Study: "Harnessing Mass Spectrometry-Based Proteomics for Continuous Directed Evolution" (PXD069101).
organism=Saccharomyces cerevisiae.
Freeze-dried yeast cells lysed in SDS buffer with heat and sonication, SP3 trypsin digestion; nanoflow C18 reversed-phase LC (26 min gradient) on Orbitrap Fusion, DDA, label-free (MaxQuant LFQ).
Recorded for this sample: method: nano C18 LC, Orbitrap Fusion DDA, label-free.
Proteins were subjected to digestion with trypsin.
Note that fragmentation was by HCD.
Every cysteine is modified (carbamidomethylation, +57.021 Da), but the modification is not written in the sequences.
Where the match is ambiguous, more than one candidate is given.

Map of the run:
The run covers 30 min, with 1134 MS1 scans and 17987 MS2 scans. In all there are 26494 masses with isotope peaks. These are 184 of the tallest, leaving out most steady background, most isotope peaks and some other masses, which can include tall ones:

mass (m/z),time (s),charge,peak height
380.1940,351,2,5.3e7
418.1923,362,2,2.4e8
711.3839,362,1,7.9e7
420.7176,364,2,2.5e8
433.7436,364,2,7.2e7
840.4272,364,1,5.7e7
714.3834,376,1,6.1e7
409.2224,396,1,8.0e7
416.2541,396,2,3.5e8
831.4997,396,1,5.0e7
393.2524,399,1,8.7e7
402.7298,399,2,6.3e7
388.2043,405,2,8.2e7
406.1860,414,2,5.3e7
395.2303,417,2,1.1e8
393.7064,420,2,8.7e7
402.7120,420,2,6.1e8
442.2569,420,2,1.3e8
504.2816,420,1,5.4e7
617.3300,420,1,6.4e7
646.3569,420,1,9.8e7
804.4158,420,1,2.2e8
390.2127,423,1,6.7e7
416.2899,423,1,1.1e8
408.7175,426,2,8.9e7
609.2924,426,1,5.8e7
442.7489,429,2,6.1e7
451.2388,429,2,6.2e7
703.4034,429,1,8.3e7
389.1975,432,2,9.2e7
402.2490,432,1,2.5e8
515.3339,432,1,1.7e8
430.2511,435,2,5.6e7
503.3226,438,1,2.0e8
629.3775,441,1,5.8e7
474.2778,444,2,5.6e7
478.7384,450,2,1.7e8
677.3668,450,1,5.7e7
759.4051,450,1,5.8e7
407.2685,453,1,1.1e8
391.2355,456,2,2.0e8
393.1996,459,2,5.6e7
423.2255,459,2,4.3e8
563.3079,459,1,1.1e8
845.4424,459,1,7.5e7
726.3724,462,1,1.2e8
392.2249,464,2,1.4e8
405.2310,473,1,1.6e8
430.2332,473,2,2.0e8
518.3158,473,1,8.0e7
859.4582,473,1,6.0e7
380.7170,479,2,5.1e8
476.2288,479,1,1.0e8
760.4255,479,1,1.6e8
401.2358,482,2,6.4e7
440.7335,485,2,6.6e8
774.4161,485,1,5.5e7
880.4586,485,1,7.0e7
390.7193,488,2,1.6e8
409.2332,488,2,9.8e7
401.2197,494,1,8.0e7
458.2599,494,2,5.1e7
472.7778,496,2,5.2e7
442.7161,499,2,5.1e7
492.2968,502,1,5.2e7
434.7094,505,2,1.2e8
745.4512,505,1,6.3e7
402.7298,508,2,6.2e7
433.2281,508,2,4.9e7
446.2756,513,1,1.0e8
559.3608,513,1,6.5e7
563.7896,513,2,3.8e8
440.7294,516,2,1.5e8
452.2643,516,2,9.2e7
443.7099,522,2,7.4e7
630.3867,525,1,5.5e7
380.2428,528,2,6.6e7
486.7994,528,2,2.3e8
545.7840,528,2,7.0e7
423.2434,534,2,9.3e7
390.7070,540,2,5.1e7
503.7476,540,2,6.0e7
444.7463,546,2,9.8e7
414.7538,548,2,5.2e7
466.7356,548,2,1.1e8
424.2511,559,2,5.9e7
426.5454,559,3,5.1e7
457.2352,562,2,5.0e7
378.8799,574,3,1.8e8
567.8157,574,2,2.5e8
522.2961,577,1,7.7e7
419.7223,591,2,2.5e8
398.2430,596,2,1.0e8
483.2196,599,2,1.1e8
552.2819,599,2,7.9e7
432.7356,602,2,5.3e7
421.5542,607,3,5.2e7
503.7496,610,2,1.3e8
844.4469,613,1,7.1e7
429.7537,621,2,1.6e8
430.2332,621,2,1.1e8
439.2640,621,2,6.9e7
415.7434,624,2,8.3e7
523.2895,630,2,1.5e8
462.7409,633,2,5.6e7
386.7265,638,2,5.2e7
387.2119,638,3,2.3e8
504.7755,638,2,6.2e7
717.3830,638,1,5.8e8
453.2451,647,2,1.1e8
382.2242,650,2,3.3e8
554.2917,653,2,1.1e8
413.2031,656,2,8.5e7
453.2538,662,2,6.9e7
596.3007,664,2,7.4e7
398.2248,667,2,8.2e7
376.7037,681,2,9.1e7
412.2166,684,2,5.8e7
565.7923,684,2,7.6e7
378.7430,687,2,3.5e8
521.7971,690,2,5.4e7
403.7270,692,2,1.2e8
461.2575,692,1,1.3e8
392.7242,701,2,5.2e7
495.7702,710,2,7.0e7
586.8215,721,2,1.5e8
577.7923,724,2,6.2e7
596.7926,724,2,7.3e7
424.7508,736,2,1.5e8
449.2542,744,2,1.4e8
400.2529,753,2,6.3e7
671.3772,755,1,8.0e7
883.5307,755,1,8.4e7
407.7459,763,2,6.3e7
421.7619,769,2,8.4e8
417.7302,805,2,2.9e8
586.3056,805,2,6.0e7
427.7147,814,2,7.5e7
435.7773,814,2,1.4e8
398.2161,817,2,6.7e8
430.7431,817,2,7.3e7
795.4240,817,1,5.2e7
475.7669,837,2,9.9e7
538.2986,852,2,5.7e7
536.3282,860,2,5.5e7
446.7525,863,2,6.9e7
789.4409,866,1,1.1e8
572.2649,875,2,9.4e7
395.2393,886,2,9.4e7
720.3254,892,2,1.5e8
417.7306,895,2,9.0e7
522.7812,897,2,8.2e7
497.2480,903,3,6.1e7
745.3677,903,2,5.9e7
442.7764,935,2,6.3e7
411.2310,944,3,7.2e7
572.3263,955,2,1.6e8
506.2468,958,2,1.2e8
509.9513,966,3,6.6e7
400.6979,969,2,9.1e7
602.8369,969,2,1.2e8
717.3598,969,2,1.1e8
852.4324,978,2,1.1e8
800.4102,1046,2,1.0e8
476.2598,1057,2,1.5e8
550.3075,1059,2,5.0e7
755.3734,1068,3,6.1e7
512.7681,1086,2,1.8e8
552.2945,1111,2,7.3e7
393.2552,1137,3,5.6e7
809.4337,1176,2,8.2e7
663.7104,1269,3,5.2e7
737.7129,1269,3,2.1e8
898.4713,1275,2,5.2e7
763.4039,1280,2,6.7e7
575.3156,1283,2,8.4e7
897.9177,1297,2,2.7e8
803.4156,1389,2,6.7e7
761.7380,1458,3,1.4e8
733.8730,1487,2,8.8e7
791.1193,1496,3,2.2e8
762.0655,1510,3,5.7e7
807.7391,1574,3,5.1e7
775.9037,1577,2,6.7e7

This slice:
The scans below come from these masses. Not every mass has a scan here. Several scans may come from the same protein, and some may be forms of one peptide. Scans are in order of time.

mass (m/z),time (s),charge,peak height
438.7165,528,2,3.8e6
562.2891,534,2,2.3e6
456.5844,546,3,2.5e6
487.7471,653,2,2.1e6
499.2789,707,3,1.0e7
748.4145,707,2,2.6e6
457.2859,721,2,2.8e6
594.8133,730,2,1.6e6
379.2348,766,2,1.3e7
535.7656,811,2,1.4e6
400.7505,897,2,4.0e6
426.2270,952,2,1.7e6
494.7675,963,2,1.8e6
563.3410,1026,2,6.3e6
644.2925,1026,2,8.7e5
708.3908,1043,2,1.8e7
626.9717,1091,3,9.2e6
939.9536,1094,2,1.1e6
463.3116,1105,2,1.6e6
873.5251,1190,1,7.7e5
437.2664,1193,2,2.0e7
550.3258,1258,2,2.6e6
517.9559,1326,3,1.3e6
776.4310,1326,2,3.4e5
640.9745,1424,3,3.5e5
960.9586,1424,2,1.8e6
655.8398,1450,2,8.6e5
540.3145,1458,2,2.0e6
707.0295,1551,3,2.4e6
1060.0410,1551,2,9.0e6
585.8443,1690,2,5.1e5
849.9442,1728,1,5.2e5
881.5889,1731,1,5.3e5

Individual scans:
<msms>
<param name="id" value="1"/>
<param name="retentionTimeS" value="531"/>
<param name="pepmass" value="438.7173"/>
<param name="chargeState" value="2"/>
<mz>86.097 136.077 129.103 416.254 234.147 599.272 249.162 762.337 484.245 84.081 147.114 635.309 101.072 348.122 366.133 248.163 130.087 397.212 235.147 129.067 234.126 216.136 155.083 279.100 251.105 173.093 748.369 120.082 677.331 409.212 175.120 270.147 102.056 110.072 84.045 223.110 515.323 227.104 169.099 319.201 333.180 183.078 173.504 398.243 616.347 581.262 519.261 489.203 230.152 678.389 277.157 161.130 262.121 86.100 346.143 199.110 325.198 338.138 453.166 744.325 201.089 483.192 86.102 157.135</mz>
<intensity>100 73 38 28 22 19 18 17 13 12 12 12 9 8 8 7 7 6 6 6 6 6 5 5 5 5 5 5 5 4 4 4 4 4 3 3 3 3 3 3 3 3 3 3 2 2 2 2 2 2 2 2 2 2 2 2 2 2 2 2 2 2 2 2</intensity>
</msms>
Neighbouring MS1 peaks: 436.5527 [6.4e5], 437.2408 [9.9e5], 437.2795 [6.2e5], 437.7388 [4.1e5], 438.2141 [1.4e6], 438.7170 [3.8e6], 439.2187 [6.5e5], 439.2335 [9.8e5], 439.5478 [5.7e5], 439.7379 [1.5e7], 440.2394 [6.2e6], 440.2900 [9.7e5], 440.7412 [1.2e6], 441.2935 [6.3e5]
Fragment ions:
147.114,y1
234.147,y2
397.212,y3
484.245,y4
599.272,y5
762.337,y6
277.157,b2
129.103,y1-H2O
130.087,y1-NH3
216.136,y2-H2O
581.262,y5-H2O
744.325,y6-H2O
249.162,a2
223.110,internal SY-CO
251.105,internal SY
279.100,internal YD
338.138,internal SYS
348.122,internal YDS-H2O
366.133,internal YDS
453.166,internal DSYS
84.081,imm. K-NH3
86.097,imm. L/I
136.077,imm. Y
Best hit: IYDSYSK picked at isotope +1
Confidence in the match: 90%
From: Asparagine--tRNA ligase, cytoplasmic (DED81, P38707)

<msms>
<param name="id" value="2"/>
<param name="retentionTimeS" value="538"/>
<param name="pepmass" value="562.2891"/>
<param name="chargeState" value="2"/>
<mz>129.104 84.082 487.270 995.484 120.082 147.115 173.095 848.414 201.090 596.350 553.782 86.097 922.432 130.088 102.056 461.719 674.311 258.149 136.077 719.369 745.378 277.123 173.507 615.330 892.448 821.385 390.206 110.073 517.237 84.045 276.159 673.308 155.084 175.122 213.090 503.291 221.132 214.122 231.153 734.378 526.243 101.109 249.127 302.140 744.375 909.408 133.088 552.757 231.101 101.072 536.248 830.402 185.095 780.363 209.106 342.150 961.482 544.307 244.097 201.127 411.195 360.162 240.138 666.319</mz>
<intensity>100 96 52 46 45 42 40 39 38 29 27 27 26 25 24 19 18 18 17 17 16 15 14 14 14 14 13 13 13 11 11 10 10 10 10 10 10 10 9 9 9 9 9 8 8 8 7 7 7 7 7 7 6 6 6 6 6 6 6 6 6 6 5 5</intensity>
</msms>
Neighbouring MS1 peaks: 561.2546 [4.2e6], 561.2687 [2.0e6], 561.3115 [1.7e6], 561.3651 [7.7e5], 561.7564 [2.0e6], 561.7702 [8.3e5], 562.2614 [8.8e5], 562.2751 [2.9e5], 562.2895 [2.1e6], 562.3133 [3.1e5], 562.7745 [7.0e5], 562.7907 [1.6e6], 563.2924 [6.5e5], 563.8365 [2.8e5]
Fragment ions:
147.115,y1
276.159,y2
390.206,y3
503.291,y4
719.369,y6
995.484,y8
734.378,b6
129.104,y1-H2O
130.088,y1-NH3
258.149,y2-H2O
101.109,a1
553.782,precursor-NH3^2+
84.045,imm. E-H2O
84.082,imm. K-NH3
86.097,imm. L/I
102.056,imm. E
120.082,imm. F
Best hit: KFESELNEK
Confidence in the match: 99%
From: Dihydroxyacetone kinase 1 (DAK1, P54838)

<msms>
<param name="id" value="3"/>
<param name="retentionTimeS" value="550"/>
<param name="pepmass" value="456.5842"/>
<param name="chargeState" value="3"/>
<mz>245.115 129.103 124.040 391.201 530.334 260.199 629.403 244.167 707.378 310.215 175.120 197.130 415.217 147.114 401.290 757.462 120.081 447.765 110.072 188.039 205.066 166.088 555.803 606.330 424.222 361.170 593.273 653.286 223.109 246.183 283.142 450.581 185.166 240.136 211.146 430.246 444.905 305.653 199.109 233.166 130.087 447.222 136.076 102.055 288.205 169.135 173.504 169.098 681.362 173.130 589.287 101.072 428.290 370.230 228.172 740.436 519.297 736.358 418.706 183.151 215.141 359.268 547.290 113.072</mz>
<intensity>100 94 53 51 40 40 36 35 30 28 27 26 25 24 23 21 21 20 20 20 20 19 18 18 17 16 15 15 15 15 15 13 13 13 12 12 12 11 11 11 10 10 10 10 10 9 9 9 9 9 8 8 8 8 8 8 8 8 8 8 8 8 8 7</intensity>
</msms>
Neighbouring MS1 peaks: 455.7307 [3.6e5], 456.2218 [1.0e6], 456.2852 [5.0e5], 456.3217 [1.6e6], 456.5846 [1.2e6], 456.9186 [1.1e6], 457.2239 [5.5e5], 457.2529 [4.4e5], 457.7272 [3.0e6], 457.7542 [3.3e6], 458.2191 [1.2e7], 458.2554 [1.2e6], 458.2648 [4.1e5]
Fragment ions:
175.120,y1
288.205,y2
401.290,y3
530.334,y4
629.403,y5
757.462,y6
447.765,y7^2+
555.803,y9^2+
740.436,y6-NH3
370.230,y6-H2O^2+
547.290,y9-NH3^2+
240.136,b2-H2O
593.273,b5-H2O
361.170,b6-H2O^2+
102.055,a1
450.581,precursor-H2O^3+
101.072,imm. Q
110.072,imm. H
Best hit: EKSEHQVELIR
Confidence in the match: 99%
From: Protein BMH2 (BMH2, P34730)

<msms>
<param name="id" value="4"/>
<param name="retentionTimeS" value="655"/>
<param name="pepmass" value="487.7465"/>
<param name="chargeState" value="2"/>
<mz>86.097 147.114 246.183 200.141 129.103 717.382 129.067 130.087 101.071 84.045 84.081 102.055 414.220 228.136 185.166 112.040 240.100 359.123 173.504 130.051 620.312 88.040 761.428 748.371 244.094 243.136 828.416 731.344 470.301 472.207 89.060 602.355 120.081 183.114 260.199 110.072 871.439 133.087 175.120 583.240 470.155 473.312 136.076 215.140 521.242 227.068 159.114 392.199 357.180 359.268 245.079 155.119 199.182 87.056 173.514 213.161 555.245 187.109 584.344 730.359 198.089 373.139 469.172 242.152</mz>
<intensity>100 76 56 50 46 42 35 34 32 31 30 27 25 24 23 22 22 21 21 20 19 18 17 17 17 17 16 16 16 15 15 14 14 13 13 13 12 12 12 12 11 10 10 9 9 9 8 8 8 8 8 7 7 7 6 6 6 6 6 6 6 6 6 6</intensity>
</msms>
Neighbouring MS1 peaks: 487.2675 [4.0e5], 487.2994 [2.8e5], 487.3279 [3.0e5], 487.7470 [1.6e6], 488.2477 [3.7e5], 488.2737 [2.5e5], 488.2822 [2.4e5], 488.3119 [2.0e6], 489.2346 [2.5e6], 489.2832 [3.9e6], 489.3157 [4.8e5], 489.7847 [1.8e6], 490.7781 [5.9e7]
Fragment ions:
147.114,y1
246.183,y2
359.268,y3
473.312,y4
602.355,y5
717.382,y6
130.051,b1
373.139,b3
129.103,y1-H2O
130.087,y1-NH3
584.344,y5-H2O
828.416,y7-NH3
414.220,y7-H2O^2+
240.100,b2-H2O
102.055,a1
357.180,internal ENI
359.123,internal DEN
472.207,internal DENI
84.045,imm. E-H2O
84.081,imm. K-NH3
86.097,imm. L/I
87.056,imm. N
88.040,imm. D
101.071,imm. Q
Best hit: (ac)-SQDENIVK
Confidence in the match: 99%
From: Aspartate--tRNA ligase, cytoplasmic (DPS1, P04802)
Another precursor seems to contribute: NLQVENMK (2+), giving b2 228.136, y3 392.199, y4 521.242, y5 620.312, y6 748.371

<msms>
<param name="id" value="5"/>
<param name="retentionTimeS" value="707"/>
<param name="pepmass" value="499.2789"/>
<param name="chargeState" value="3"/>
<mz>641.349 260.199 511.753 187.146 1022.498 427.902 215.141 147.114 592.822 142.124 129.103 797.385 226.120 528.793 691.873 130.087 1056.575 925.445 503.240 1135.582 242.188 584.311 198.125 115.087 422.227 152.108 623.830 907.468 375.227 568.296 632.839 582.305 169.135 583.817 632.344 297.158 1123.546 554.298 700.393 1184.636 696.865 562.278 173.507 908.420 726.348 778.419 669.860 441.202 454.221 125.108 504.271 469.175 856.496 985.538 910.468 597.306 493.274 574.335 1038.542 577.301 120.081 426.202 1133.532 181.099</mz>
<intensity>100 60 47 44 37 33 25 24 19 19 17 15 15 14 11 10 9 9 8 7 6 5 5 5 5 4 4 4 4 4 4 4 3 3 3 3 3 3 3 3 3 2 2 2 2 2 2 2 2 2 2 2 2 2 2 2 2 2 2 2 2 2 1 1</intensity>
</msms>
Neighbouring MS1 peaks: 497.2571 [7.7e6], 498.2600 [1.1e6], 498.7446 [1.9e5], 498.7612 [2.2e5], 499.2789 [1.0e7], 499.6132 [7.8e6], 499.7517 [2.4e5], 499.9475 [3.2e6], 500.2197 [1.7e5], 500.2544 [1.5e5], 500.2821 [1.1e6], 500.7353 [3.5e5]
Fragment ions:
147.114,y1
260.199,y2
375.227,y3
504.271,y4
700.393,y6
856.496,y7
985.538,y8
493.274,y8^2+
1056.575,y9
528.793,y9^2+
1184.636,y10
592.822,y10^2+
641.349,y11^2+
427.902,y11^3+
691.873,y12^2+
215.141,b2
129.103,y1-H2O
130.087,y1-NH3
242.188,y2-H2O
583.817,y10-H2O^2+
584.311,y10-NH3^2+
632.344,y11-H2O^2+
632.839,y11-NH3^2+
187.146,a2
198.125,internal PQ-CO
226.120,internal PQ
297.158,internal PQA
426.202,internal PQAE
441.202,internal PVED
582.305,internal PQAER
Best hit: ITPQAERPVEDLK
Confidence in the match: 99%
From: Alpha-ketoglutarate-dependent sulfonate dioxygenase (JLP1, Q12358)

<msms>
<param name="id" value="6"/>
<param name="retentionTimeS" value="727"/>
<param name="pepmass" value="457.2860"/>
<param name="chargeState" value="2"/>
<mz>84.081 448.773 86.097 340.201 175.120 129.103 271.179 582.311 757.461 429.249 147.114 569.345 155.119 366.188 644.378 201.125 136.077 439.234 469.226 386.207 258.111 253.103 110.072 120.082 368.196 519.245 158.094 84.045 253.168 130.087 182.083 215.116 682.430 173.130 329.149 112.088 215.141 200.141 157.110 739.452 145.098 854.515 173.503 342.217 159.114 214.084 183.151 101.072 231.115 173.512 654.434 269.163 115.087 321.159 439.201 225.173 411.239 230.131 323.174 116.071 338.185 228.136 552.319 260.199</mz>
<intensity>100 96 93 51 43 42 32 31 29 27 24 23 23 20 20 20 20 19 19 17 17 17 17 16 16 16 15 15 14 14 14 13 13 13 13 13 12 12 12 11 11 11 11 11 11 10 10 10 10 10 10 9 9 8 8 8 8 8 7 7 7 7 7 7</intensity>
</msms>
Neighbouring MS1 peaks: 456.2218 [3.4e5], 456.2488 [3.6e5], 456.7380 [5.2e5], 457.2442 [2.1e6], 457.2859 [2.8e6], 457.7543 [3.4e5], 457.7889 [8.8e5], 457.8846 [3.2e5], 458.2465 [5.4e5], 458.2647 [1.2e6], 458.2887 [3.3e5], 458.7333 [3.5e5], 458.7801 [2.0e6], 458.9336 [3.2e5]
Fragment ions:
175.120,y1
644.378,y6
757.461,y7
569.345,b5
682.430,b6
739.452,b7
157.110,y1-H2O
158.094,y1-NH3
215.116,y2-NH3
253.168,b2-NH3
439.234,b4-NH3
552.319,b5-NH3
654.434,a6
448.773,precursor-NH3^2+
84.045,imm. E-H2O
86.097,imm. L/I
112.088,imm. R-NH3
Best hit: RLGELIGR
Confidence in the match: 99%
From: Argininosuccinate lyase (ARG4, P04076)

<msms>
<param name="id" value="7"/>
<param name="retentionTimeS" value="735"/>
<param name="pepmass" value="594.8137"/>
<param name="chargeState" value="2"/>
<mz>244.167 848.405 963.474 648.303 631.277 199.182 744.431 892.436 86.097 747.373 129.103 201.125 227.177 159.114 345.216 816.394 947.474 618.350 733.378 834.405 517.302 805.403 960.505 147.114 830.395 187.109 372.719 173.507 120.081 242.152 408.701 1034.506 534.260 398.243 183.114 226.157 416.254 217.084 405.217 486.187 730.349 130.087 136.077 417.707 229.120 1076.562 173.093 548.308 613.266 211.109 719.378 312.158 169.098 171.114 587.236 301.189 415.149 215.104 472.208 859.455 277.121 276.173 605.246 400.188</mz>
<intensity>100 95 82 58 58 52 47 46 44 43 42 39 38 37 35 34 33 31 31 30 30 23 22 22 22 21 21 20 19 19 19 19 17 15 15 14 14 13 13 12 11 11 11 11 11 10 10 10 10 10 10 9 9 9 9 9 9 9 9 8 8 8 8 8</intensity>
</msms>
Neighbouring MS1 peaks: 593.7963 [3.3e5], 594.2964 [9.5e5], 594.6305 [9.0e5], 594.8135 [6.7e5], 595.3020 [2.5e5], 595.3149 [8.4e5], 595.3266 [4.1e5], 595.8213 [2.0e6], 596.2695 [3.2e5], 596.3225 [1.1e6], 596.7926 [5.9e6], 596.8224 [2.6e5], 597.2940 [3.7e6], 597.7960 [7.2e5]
Fragment ions:
147.114,y1
548.308,y5
744.431,y7
372.719,y7^2+
859.455,y8
960.505,y9
229.120,b2
129.103,y1-H2O
130.087,y1-NH3
416.254,y4-H2O
211.109,b2-H2O
312.158,b3-H2O
201.125,a2
86.097,imm. L/I
Best hit: EVTDPVNSSLK
Confidence in the match: 90%
From: Dihydroxyacetone kinase 1 (DAK1, P54838)

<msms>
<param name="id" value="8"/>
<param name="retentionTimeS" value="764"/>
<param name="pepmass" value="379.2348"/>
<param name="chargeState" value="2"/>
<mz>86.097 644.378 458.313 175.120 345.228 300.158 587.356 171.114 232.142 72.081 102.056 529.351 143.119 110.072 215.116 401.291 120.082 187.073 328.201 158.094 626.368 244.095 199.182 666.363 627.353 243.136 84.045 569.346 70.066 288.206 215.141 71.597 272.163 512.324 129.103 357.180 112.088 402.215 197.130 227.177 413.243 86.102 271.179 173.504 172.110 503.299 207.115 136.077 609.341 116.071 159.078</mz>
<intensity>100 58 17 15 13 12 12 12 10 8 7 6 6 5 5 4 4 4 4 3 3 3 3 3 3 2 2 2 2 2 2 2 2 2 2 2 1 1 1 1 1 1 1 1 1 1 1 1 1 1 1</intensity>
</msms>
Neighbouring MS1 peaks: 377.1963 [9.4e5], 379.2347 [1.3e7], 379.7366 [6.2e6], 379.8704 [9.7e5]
Compared with scan 6, the neutral mass is about 156.10 Da lighter. Recurring here: scan 6's y1 and y6. Shifted by that mass: scan 6's b5 to 413.243 (b4 here).
Fragment ions:
175.120,y1
232.142,y2
345.228,y3
458.313,y4
587.356,y5
644.378,y6
171.114,b2
300.158,b3
413.243,b4
158.094,y1-NH3
215.116,y2-NH3
328.201,y3-NH3
569.346,y5-H2O
626.368,y6-H2O
627.353,y6-NH3
143.119,a2
272.163,a3
159.078,internal GE-CO
187.073,internal GE
199.182,internal LI-CO
215.141,internal EL-CO
227.177,internal LI
243.136,internal EL
84.045,imm. E-H2O
86.097,imm. L/I
102.056,imm. E
112.088,imm. R-NH3
Best hit: LGELIGR
Confidence in the match: 99%
From: Argininosuccinate lyase (ARG4, P04076)

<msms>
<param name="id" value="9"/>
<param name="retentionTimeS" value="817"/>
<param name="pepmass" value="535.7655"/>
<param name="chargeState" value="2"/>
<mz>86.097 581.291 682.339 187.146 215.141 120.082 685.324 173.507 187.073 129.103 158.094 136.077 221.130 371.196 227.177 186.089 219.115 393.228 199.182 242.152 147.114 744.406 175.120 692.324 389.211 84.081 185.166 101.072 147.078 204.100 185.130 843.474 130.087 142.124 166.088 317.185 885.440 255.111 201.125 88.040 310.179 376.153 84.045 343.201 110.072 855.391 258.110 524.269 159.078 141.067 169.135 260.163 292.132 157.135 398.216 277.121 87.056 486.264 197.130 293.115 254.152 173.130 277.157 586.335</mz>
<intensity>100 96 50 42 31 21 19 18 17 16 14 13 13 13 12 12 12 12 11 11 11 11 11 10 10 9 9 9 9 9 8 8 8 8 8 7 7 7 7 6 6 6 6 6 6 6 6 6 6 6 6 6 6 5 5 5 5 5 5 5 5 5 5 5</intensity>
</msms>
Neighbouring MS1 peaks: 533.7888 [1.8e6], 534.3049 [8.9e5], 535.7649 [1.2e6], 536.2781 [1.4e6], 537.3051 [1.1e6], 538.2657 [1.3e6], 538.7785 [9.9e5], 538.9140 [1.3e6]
Fragment ions:
147.114,y1
310.179,y2
685.324,y5
885.440,y7
186.089,b2
129.103,y1-H2O
130.087,y1-NH3
255.111,b3-H2O
87.056,a1
158.094,a2
376.153,internal PYD
84.081,imm. K-NH3
86.097,imm. L/I
88.040,imm. D
136.077,imm. Y
Best hit: NASLPYDYK
Confidence in the match: 60%
From: Argininosuccinate lyase (ARG4, P04076), if the peptide is right

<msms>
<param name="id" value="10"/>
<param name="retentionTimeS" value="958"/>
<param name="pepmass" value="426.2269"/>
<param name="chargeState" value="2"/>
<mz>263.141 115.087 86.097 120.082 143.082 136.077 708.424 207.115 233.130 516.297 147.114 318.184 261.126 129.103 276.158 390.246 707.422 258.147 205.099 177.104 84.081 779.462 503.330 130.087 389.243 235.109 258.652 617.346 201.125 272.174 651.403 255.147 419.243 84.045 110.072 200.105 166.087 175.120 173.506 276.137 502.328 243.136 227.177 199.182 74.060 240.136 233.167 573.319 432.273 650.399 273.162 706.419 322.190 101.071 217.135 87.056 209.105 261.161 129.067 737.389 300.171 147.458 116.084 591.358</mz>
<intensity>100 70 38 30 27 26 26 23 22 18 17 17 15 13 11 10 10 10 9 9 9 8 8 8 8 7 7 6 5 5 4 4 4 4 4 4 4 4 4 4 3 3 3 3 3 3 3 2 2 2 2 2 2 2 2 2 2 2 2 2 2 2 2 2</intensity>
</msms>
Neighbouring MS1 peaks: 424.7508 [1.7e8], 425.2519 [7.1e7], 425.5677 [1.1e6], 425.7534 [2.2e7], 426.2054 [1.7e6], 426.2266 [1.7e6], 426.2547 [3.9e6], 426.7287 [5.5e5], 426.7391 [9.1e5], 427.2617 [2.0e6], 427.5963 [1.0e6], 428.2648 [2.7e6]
Fragment ions:
175.120,y1
272.174,y2
419.243,y3
516.297,y4
258.652,y4^2+
617.346,y5
235.109,b2
255.147,y2-NH3
300.171,y5-H2O^2+
207.115,a2
74.060,imm. T
120.082,imm. F
Best hit: SFTPFPR
Confidence in the match: 80%
From: Dihydrolipoyllysine-residue succinyltransferase component of 2-oxoglutarate dehydrogenase complex, mitochondrial (KGD2, P19262), if the peptide is right

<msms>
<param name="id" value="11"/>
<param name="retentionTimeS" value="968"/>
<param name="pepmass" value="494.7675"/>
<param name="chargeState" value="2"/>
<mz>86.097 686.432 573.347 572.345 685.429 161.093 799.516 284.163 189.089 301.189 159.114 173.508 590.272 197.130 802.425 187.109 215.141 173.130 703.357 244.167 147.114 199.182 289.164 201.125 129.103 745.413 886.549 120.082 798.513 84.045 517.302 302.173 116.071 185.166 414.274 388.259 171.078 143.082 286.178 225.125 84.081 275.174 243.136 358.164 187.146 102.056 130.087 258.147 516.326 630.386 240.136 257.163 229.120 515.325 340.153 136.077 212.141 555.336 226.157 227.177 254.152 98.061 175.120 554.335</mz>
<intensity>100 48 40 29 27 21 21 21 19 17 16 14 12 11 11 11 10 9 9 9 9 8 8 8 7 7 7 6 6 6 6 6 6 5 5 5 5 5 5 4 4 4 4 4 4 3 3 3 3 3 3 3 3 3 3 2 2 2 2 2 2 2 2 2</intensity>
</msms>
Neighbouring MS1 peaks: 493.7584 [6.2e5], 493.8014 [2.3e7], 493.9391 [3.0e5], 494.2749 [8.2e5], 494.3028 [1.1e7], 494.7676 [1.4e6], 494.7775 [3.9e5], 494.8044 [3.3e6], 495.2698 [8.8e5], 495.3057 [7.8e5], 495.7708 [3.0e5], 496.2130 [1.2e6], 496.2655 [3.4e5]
Fragment ions:
175.120,y1
289.164,y2
590.272,y4
703.357,y5
802.425,y6
187.109,b2
286.178,b3
159.114,a2
86.097,imm. L/I
Best hit: SVVIWDNR
Confidence in the match: 60%
From: Alpha-ketoglutarate-dependent sulfonate dioxygenase (JLP1, Q12358), if the peptide is right

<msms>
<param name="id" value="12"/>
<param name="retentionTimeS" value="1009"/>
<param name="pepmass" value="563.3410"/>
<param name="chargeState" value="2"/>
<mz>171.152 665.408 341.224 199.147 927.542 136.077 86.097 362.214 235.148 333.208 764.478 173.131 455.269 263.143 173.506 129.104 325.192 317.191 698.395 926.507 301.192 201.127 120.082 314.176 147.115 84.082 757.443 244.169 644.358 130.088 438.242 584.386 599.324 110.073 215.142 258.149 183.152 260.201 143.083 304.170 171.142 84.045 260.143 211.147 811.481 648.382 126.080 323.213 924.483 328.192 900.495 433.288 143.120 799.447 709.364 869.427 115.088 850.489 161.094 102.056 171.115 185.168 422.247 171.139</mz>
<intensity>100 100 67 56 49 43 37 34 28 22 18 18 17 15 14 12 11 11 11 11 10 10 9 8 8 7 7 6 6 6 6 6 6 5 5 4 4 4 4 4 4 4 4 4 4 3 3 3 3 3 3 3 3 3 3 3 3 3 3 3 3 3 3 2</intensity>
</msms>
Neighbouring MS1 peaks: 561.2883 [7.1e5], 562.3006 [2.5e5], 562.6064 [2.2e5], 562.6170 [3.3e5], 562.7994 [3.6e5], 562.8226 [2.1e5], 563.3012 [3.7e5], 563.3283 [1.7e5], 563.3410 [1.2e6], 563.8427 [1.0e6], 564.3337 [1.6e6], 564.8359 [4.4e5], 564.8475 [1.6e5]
Fragment ions:
147.115,y1
244.169,y2
341.224,y3
455.269,y4
665.408,y6
333.208,y6^2+
764.478,y7
927.542,y8
199.147,b2
362.214,b3
129.104,y1-H2O
130.088,y1-NH3
323.213,y3-H2O
438.242,y4-NH3
648.382,y6-NH3
171.152,a2
183.152,internal PI-CO
211.147,internal PI
235.148,internal VY-CO
263.143,internal VY
325.192,internal PIN
422.247,internal PINP
84.082,imm. K-NH3
86.097,imm. L/I
136.077,imm. Y
Best hit: VVYVPINPPK
Confidence in the match: 99%
From: Probable kynurenine--oxoglutarate transaminase BNA3 (BNA3, P47039)

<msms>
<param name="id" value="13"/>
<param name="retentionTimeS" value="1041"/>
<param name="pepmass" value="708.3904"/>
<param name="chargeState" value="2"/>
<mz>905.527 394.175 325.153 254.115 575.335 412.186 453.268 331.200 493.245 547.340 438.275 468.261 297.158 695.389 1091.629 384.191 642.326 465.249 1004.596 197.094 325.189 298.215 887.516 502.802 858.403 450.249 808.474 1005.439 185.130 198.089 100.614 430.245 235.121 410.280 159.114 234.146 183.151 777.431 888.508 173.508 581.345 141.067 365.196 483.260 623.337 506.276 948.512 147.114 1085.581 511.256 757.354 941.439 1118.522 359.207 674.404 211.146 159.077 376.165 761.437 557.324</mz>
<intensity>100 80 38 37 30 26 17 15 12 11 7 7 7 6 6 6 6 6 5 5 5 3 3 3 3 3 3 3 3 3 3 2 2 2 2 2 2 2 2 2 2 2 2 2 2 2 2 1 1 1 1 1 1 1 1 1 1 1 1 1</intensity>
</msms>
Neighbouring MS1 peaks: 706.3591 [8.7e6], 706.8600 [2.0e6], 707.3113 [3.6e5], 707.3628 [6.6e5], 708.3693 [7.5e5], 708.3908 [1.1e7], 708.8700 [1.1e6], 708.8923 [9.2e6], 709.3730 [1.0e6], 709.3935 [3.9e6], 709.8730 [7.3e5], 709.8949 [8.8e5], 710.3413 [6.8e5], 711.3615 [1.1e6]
Fragment ions: -
Best hit: no peptide assigned

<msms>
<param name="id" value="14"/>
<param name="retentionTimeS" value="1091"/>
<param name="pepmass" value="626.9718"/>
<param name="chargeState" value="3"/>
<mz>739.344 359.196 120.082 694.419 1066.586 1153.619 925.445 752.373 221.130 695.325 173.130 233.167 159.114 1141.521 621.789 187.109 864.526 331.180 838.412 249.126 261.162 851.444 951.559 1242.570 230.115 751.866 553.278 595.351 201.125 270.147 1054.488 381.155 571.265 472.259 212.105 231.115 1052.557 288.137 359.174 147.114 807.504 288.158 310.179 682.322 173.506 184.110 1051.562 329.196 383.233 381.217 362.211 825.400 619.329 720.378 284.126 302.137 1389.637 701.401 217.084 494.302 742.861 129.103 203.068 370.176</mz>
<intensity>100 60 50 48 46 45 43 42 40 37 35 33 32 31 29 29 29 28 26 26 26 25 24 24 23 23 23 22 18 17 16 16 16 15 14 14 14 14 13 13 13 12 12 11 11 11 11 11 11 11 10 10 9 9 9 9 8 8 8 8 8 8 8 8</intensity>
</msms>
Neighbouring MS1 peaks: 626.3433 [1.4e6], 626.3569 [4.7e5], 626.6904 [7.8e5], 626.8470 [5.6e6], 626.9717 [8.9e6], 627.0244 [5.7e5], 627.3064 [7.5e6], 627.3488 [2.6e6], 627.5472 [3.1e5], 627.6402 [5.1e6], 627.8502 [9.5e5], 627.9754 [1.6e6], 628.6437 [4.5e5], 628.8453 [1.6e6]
Fragment ions:
147.114,y1
359.196,y3
553.278,y5
682.322,y6
739.344,y7
370.176,y7^2+
838.412,y8
925.445,y9
1054.488,y10
1141.521,y11
571.265,y11^2+
1242.570,y12
621.789,y12^2+
1389.637,y13
695.325,y13^2+
751.866,y14^2+
825.400,y15^2+
230.115,b3
129.103,y1-H2O
742.861,y14-H2O^2+
212.105,b3-H2O
359.174,b4-H2O
472.259,b5-H2O
619.329,b6-H2O
720.378,b7-H2O
159.114,internal SV-CO
187.109,internal SV
217.084,internal SE
221.130,internal TF-CO
231.115,internal TF-H2O
233.167,internal FL-CO
249.126,internal TF
261.162,internal FL
362.211,internal TFL
381.155,internal GEGH
120.082,imm. F
Best hit: AGTFLFTSESVGEGHPDK
Confidence in the match: 99%
From: S-adenosylmethionine synthase 1 (SAM1, P10659)

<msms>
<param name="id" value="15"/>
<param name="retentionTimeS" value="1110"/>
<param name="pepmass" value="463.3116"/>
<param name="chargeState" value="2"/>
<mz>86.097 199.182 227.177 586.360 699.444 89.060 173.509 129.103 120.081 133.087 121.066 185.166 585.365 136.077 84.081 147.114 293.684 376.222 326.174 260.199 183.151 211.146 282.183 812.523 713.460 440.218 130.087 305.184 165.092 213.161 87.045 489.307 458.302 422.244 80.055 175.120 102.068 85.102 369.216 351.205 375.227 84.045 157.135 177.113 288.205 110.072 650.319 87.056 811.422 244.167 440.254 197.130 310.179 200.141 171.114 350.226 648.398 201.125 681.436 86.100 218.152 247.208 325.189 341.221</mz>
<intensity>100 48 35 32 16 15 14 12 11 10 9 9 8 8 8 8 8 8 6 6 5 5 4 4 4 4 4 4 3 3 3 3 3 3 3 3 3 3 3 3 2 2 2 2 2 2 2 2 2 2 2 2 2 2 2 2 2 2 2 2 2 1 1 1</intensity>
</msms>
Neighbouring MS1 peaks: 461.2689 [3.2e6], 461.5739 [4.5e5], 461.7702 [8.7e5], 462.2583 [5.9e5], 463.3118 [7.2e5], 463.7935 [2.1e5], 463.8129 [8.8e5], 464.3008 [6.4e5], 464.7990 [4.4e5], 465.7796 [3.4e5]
Fragment ions:
147.114,y1
218.152,y2
305.184,y3
376.222,y4
489.307,y5
586.360,y6
293.684,y6^2+
699.444,y7
350.226,y7^2+
812.523,y8
227.177,b2
129.103,y1-H2O
130.087,y1-NH3
200.141,y2-H2O
201.125,y2-NH3
681.436,y7-H2O
341.221,y7-H2O^2+
199.182,a2
183.151,internal LP-CO
211.146,internal LP
282.183,internal PIA
369.216,internal PIAS
440.254,internal PIASA
84.081,imm. K-NH3
86.097,imm. L/I
Best hit: ILLPIASAK
Confidence in the match: 99%
From: Protein HGH1 (HGH1, P48362)

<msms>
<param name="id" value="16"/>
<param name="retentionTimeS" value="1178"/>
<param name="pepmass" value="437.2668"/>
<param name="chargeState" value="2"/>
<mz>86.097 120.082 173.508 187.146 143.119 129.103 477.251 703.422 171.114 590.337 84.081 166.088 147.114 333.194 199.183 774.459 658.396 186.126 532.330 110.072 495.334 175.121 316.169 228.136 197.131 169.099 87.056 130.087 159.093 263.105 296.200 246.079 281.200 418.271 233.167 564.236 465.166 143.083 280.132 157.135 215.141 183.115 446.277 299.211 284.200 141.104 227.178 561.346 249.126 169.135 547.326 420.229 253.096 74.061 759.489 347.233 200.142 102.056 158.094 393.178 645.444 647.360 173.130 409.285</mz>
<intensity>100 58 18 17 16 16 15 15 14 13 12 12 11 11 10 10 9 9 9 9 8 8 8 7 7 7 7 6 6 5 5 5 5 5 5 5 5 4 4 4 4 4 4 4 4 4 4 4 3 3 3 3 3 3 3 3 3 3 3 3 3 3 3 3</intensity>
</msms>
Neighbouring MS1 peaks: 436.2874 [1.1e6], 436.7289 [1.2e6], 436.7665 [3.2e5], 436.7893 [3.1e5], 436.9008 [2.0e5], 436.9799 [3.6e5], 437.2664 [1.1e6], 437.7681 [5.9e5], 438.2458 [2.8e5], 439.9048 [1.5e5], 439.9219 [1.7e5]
Fragment ions:
147.114,y1
333.194,y2
420.229,y3
477.251,y4
590.337,y5
703.422,y6
774.459,y7
171.114,b2
284.200,b3
129.103,y1-H2O
130.087,y1-NH3
316.169,y2-NH3
143.119,a2
84.081,imm. K-NH3
86.097,imm. L/I
159.093,imm. W
Best hit: VALLGSWK
Confidence in the match: 99%
From: Phosphatidylserine decarboxylase proenzyme 1, mitochondrial (PSD1, P39006)

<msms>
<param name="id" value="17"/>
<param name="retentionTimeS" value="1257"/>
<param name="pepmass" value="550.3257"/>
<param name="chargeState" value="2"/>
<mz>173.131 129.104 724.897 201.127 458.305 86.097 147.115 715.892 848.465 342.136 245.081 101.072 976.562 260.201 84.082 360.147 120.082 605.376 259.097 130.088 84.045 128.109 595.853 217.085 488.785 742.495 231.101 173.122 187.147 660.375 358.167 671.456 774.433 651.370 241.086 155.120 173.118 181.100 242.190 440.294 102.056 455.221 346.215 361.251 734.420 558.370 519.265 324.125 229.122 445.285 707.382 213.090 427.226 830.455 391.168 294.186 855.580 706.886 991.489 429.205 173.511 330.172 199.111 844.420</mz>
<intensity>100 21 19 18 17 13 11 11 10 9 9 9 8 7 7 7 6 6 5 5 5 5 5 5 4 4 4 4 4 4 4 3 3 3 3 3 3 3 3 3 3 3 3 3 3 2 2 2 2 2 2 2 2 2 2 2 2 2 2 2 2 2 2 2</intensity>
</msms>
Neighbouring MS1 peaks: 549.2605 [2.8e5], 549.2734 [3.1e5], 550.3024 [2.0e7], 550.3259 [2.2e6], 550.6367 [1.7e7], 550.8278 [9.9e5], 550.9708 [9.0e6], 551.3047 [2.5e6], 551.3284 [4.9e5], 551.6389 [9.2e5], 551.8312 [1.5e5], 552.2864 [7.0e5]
Fragment ions:
147.115,y1
346.215,y3
445.285,y4
558.370,y5
671.456,y6
742.495,y7
855.580,y8
245.081,b2
358.167,b3
429.205,b4
129.104,y1-H2O
130.088,y1-NH3
217.085,a2
330.172,a3
84.045,imm. E-H2O
84.082,imm. K-NH3
86.097,imm. L/I
101.072,imm. Q
102.056,imm. E
Best hit: DELALLVAQK
Confidence in the match: 99%
From: Alpha-ketoglutarate-dependent sulfonate dioxygenase (JLP1, Q12358)
Another precursor seems to contribute: TVEETIKNEFPTLK (3+), giving b2 201.127, y2 260.201, y3 361.251, y4 458.305, y5 605.376, y6 734.420, y7 848.465, y8 976.562

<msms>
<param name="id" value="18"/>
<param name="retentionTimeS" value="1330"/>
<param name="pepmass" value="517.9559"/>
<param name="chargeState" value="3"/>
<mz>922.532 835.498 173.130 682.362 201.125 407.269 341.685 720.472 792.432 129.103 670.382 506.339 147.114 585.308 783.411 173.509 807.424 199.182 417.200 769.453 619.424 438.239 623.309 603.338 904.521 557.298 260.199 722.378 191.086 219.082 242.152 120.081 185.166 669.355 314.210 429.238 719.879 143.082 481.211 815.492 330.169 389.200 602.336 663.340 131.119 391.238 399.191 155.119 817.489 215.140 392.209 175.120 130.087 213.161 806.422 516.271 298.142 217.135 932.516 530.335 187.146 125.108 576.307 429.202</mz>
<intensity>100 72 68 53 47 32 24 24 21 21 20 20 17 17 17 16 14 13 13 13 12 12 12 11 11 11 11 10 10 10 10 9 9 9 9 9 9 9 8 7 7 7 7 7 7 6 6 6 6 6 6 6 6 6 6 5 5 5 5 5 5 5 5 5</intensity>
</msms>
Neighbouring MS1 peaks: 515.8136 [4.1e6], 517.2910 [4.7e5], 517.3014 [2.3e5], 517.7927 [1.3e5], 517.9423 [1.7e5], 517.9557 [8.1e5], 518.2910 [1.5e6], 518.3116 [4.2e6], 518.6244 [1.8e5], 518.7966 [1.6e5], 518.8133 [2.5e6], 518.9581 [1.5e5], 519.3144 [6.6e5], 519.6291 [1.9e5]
Fragment ions:
147.114,y1
438.239,y4
585.308,y5
682.362,y6
341.685,y6^2+
783.411,y7
392.209,y7^2+
557.298,b5
670.382,b6
769.453,b7
129.103,y1-H2O
130.087,y1-NH3
314.210,internal LVT
429.202,internal GEEL
120.081,imm. F
Best hit: LKGEELVTPFGSFK
Confidence in the match: 99%
From: Prenylated Rab acceptor 1 (YIP3, P53633)

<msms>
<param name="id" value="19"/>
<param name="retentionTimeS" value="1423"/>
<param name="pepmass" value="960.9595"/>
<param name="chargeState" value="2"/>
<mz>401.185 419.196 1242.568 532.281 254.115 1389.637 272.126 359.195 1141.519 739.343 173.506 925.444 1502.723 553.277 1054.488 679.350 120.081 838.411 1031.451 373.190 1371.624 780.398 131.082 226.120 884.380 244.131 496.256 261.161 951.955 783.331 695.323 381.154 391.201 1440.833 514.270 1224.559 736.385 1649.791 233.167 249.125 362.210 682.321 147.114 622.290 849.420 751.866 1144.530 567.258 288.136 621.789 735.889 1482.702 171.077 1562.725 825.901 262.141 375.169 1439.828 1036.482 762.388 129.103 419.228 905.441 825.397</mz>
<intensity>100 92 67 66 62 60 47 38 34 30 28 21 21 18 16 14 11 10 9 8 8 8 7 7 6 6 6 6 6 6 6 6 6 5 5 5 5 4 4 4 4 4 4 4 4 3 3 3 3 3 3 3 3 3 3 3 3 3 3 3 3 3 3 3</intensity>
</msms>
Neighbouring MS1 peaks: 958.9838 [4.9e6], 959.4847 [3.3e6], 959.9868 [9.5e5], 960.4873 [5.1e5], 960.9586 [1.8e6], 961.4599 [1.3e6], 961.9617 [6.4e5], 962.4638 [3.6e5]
Relative to scan 14, the neutral mass is about 42.01 Da heavier. The peaks in common include scan 14's y10, y11, y12, y12^2+, y13, y13^2+, y14^2+ and y15^2+. Shifted by that mass: that scan's b3 to 272.126.
Fragment ions:
147.114,y1
262.141,y2
359.195,y3
496.256,y4
553.277,y5
682.321,y6
739.343,y7
838.411,y8
925.444,y9
1054.488,y10
1141.519,y11
1242.568,y12
621.789,y12^2+
1389.637,y13
695.323,y13^2+
1502.723,y14
751.866,y14^2+
1649.791,y15
825.397,y15^2+
171.077,b2
272.126,b3
419.196,b4
532.281,b5
679.350,b6
780.398,b7
1562.725,b15
129.103,y1-H2O
1036.482,y10-H2O
1224.559,y12-H2O
1371.624,y13-H2O
254.115,b3-H2O
401.185,b4-H2O
514.270,b5-H2O
762.388,b7-H2O
849.420,b8-H2O
244.131,a3
391.201,a4
951.955,precursor-H2O^2+
233.167,internal FL-CO
249.125,internal TF
261.161,internal FL
362.210,internal TFL
381.154,internal GEGH
120.081,imm. F
622.290,y12^2+ isotope
825.901,y15^2+ isotope
Best hit: (ac)-AGTFLFTSESVGEGHPDK
Confidence in the match: 99%
From: S-adenosylmethionine synthase 1 (SAM1, P10659)

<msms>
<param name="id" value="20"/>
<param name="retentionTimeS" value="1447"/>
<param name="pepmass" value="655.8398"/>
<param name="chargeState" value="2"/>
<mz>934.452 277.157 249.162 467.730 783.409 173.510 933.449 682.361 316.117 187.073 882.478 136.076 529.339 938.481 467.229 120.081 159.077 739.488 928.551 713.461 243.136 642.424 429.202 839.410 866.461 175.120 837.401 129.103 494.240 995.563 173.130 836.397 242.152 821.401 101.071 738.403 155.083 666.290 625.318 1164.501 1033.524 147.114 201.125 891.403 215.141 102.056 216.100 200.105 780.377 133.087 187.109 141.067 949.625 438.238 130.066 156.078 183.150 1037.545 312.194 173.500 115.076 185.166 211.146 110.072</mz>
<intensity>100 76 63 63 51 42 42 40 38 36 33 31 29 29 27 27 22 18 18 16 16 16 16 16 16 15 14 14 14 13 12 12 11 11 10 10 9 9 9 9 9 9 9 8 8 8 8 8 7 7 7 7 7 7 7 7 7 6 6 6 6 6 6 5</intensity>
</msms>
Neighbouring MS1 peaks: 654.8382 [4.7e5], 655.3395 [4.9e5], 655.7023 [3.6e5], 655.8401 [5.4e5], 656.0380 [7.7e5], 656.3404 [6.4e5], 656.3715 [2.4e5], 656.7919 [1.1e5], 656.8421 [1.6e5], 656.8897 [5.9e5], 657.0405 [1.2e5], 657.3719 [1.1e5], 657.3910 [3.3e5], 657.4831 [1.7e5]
Compared with scan 18, this peptide measures about 241.18 Da lighter. Shared peaks include that scan's y1, y4, y6 and y7. Shifted by that mass: scan 18's b5 to 316.117 (b3 here), b6 to 429.202 (b4 here).
Fragment ions:
147.114,y1
438.238,y4
682.361,y6
783.409,y7
882.478,y8
995.563,y9
187.073,b2
316.117,b3
429.202,b4
129.103,y1-H2O
277.157,y2-NH3
159.077,a2
102.056,imm. E
120.081,imm. F
Best hit: GEELVTPFGSFK
Confidence in the match: 99%
From: Prenylated Rab acceptor 1 (YIP3, P53633)
Another precursor seems to contribute: KPQPDWSVVSQALPTLAK (3+), giving y5 529.339, y6 642.424, y7 713.461, b7 839.410, y9 928.551, b8 938.481, b9 1037.545

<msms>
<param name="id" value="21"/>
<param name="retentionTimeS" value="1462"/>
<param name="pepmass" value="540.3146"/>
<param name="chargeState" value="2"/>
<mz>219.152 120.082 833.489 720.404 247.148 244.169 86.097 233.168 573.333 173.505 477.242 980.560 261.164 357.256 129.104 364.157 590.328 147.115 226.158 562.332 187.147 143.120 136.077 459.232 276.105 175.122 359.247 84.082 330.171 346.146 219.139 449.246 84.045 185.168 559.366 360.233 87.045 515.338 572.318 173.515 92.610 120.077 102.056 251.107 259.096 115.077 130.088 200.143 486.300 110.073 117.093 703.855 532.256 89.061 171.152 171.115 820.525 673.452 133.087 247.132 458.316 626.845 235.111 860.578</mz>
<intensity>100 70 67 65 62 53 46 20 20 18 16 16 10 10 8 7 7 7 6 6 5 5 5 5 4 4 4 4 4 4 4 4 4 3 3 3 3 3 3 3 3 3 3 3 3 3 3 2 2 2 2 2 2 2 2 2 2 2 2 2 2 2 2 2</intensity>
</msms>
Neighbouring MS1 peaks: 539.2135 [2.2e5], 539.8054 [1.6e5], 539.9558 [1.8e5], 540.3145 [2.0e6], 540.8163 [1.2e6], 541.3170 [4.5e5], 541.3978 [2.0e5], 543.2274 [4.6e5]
Fragment ions:
147.115,y1
244.169,y2
357.256,y3
486.300,y4
573.333,y5
720.404,y6
833.489,y7
980.560,y8
247.148,b2
360.233,b3
129.104,y1-H2O
130.088,y1-NH3
226.158,y2-H2O
219.152,a2
233.168,internal FI-CO
235.111,internal FS
261.164,internal FI
330.171,internal SEL
346.146,internal FSE-H2O
364.157,internal FSE
477.242,internal IFSE
84.045,imm. E-H2O
84.082,imm. K-NH3
86.097,imm. L/I
102.056,imm. E
120.082,imm. F
Best hit: VFIFSELPK
Confidence in the match: 99%
From: Aspartate--tRNA ligase, cytoplasmic (DPS1, P04802)

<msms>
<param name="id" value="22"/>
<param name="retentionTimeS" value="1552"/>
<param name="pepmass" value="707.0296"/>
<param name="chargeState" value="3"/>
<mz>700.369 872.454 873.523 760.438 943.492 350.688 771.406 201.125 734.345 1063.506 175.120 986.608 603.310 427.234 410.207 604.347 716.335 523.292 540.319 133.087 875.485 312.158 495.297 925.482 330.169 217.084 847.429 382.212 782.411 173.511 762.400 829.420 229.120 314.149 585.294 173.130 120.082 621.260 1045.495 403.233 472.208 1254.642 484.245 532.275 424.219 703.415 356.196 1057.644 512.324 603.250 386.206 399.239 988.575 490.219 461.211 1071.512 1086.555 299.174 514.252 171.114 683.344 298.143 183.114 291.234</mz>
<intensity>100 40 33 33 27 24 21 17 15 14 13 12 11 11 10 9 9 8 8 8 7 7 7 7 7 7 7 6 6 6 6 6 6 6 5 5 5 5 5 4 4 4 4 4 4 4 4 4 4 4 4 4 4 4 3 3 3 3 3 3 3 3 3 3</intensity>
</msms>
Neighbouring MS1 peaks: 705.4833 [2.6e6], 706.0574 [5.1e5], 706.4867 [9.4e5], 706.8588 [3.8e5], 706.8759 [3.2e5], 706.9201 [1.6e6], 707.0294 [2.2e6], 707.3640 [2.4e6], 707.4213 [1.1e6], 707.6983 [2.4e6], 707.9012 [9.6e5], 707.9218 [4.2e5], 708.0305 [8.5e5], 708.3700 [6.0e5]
Fragment ions:
175.120,y1
403.233,y3
532.275,y4
700.369,y6
350.688,y6^2+
771.406,y7
386.206,y7^2+
872.454,y8
943.492,y9
201.125,b2
330.169,b3
603.310,b6
734.345,b7
847.429,b8
1063.506,b10
683.344,y6-NH3
925.482,y9-H2O
1254.642,y12-H2O
183.114,b2-H2O
312.158,b3-H2O
514.252,b5-H2O
585.294,b6-H2O
716.335,b7-H2O
829.420,b8-H2O
1045.495,b10-H2O
173.130,a2
217.084,internal SE
229.120,internal DI
298.143,internal PAE
461.211,internal MITD
Best hit: ISETTAMITDIATAPAEIDR
Confidence in the match: 99%
From: Pyruvate decarboxylase isozyme 1 (PDC1, P06169)

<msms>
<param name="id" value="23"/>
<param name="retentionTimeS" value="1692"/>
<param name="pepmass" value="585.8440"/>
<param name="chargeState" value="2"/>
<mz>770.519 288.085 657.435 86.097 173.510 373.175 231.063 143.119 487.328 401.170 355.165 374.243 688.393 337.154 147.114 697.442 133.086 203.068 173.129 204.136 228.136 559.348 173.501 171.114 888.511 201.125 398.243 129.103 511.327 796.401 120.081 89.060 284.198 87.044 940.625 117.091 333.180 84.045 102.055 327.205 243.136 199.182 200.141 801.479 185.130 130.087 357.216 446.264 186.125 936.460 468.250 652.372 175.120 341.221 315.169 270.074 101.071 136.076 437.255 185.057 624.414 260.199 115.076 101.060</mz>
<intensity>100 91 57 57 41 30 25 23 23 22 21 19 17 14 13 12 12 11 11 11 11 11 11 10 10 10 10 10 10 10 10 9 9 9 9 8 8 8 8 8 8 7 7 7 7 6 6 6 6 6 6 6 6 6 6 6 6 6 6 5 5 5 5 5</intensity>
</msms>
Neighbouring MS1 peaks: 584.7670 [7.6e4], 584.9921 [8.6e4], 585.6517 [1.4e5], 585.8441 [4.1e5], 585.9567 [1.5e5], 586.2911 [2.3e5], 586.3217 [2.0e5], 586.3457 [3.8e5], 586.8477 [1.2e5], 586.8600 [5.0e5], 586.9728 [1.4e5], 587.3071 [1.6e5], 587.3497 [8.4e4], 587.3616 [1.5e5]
Fragment ions:
147.114,y1
260.199,y2
374.243,y3
487.328,y4
657.435,y6
770.519,y7
940.625,y9
231.063,b2
288.085,b3
401.170,b4
129.103,y1-H2O
130.087,y1-NH3
357.216,y3-NH3
270.074,b3-H2O
203.068,a2
373.175,a4
143.119,internal GI-CO
171.114,internal GI
185.130,internal LA
200.141,internal LN-CO
228.136,internal LN
284.198,internal GIL
327.205,internal VLN
341.221,internal LNI
398.243,internal AVLN
86.097,imm. L/I
Best hit: DDGILAVLNIK
Confidence in the match: 99%
From: Protein HGH1 (HGH1, P48362)

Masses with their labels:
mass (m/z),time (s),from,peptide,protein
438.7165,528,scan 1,IYDSYSK picked at isotope +1,DED81
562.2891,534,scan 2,KFESELNEK,DAK1
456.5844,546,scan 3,EKSEHQVELIR,BMH2
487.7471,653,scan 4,(ac)-SQDENIVK,DPS1
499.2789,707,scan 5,ITPQAERPVEDLK,JLP1
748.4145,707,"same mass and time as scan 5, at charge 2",ITPQAERPVEDLK,JLP1
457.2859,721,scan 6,RLGELIGR,ARG4
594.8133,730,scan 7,EVTDPVNSSLK,DAK1
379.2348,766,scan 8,LGELIGR,ARG4
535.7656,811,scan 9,NASLPYDYK (uncertain),"ARG4, if the peptide is right"
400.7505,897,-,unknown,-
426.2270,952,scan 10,SFTPFPR (uncertain),"KGD2, if the peptide is right"
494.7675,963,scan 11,SVVIWDNR (uncertain),"JLP1, if the peptide is right"
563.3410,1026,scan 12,VVYVPINPPK,BNA3
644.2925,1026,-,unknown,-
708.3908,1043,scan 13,unknown,-
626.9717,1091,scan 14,AGTFLFTSESVGEGHPDK,SAM1
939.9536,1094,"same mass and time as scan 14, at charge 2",AGTFLFTSESVGEGHPDK,SAM1
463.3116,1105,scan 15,ILLPIASAK,HGH1
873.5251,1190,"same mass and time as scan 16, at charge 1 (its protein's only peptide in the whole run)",VALLGSWK,PSD1 (rests on one peptide)
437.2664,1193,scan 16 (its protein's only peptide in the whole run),VALLGSWK,PSD1 (rests on one peptide)
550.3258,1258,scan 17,DELALLVAQK,JLP1
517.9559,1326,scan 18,LKGEELVTPFGSFK,YIP3
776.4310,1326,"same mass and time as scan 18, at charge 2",LKGEELVTPFGSFK,YIP3
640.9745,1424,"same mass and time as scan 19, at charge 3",(ac)-AGTFLFTSESVGEGHPDK,SAM1
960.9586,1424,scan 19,(ac)-AGTFLFTSESVGEGHPDK,SAM1
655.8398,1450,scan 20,GEELVTPFGSFK,YIP3
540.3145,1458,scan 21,VFIFSELPK,DPS1
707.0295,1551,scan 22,ISETTAMITDIATAPAEIDR,PDC1
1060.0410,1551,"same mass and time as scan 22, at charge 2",ISETTAMITDIATAPAEIDR,PDC1
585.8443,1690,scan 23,DDGILAVLNIK,HGH1
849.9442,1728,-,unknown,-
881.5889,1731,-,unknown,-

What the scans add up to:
- Scans 2 and 7: 2 peptides of Dihydroxyacetone kinase 1 (DAK1, P54838). These scans cover residues 7-17 and 203-211 of its 584 residues.
- Scans 4 and 21: 2 peptides of Aspartate--tRNA ligase, cytoplasmic (DPS1, P04802). These scans cover residues 2-9 and 363-371 of its 557 residues.
- Scans 5 and 17: 2 peptides of Alpha-ketoglutarate-dependent sulfonate dioxygenase (JLP1, Q12358). These scans cover residues 140-149 and 384-396 of its 412 residues. Scan 11 may belong here too.
- Scans 6 and 8: 2 peptides of Argininosuccinate lyase (ARG4, P04076). These scans cover residues 95-102 of its 463 residues. Scan 9 may belong here too.
- Scans 15 and 23: 2 peptides of Protein HGH1 (HGH1, P48362). These scans cover residues 121-131 and 260-268 of its 394 residues.
- Scans 18 and 20: 2 peptides of Prenylated Rab acceptor 1 (YIP3, P53633). These scans cover residues 107-120 of its 176 residues.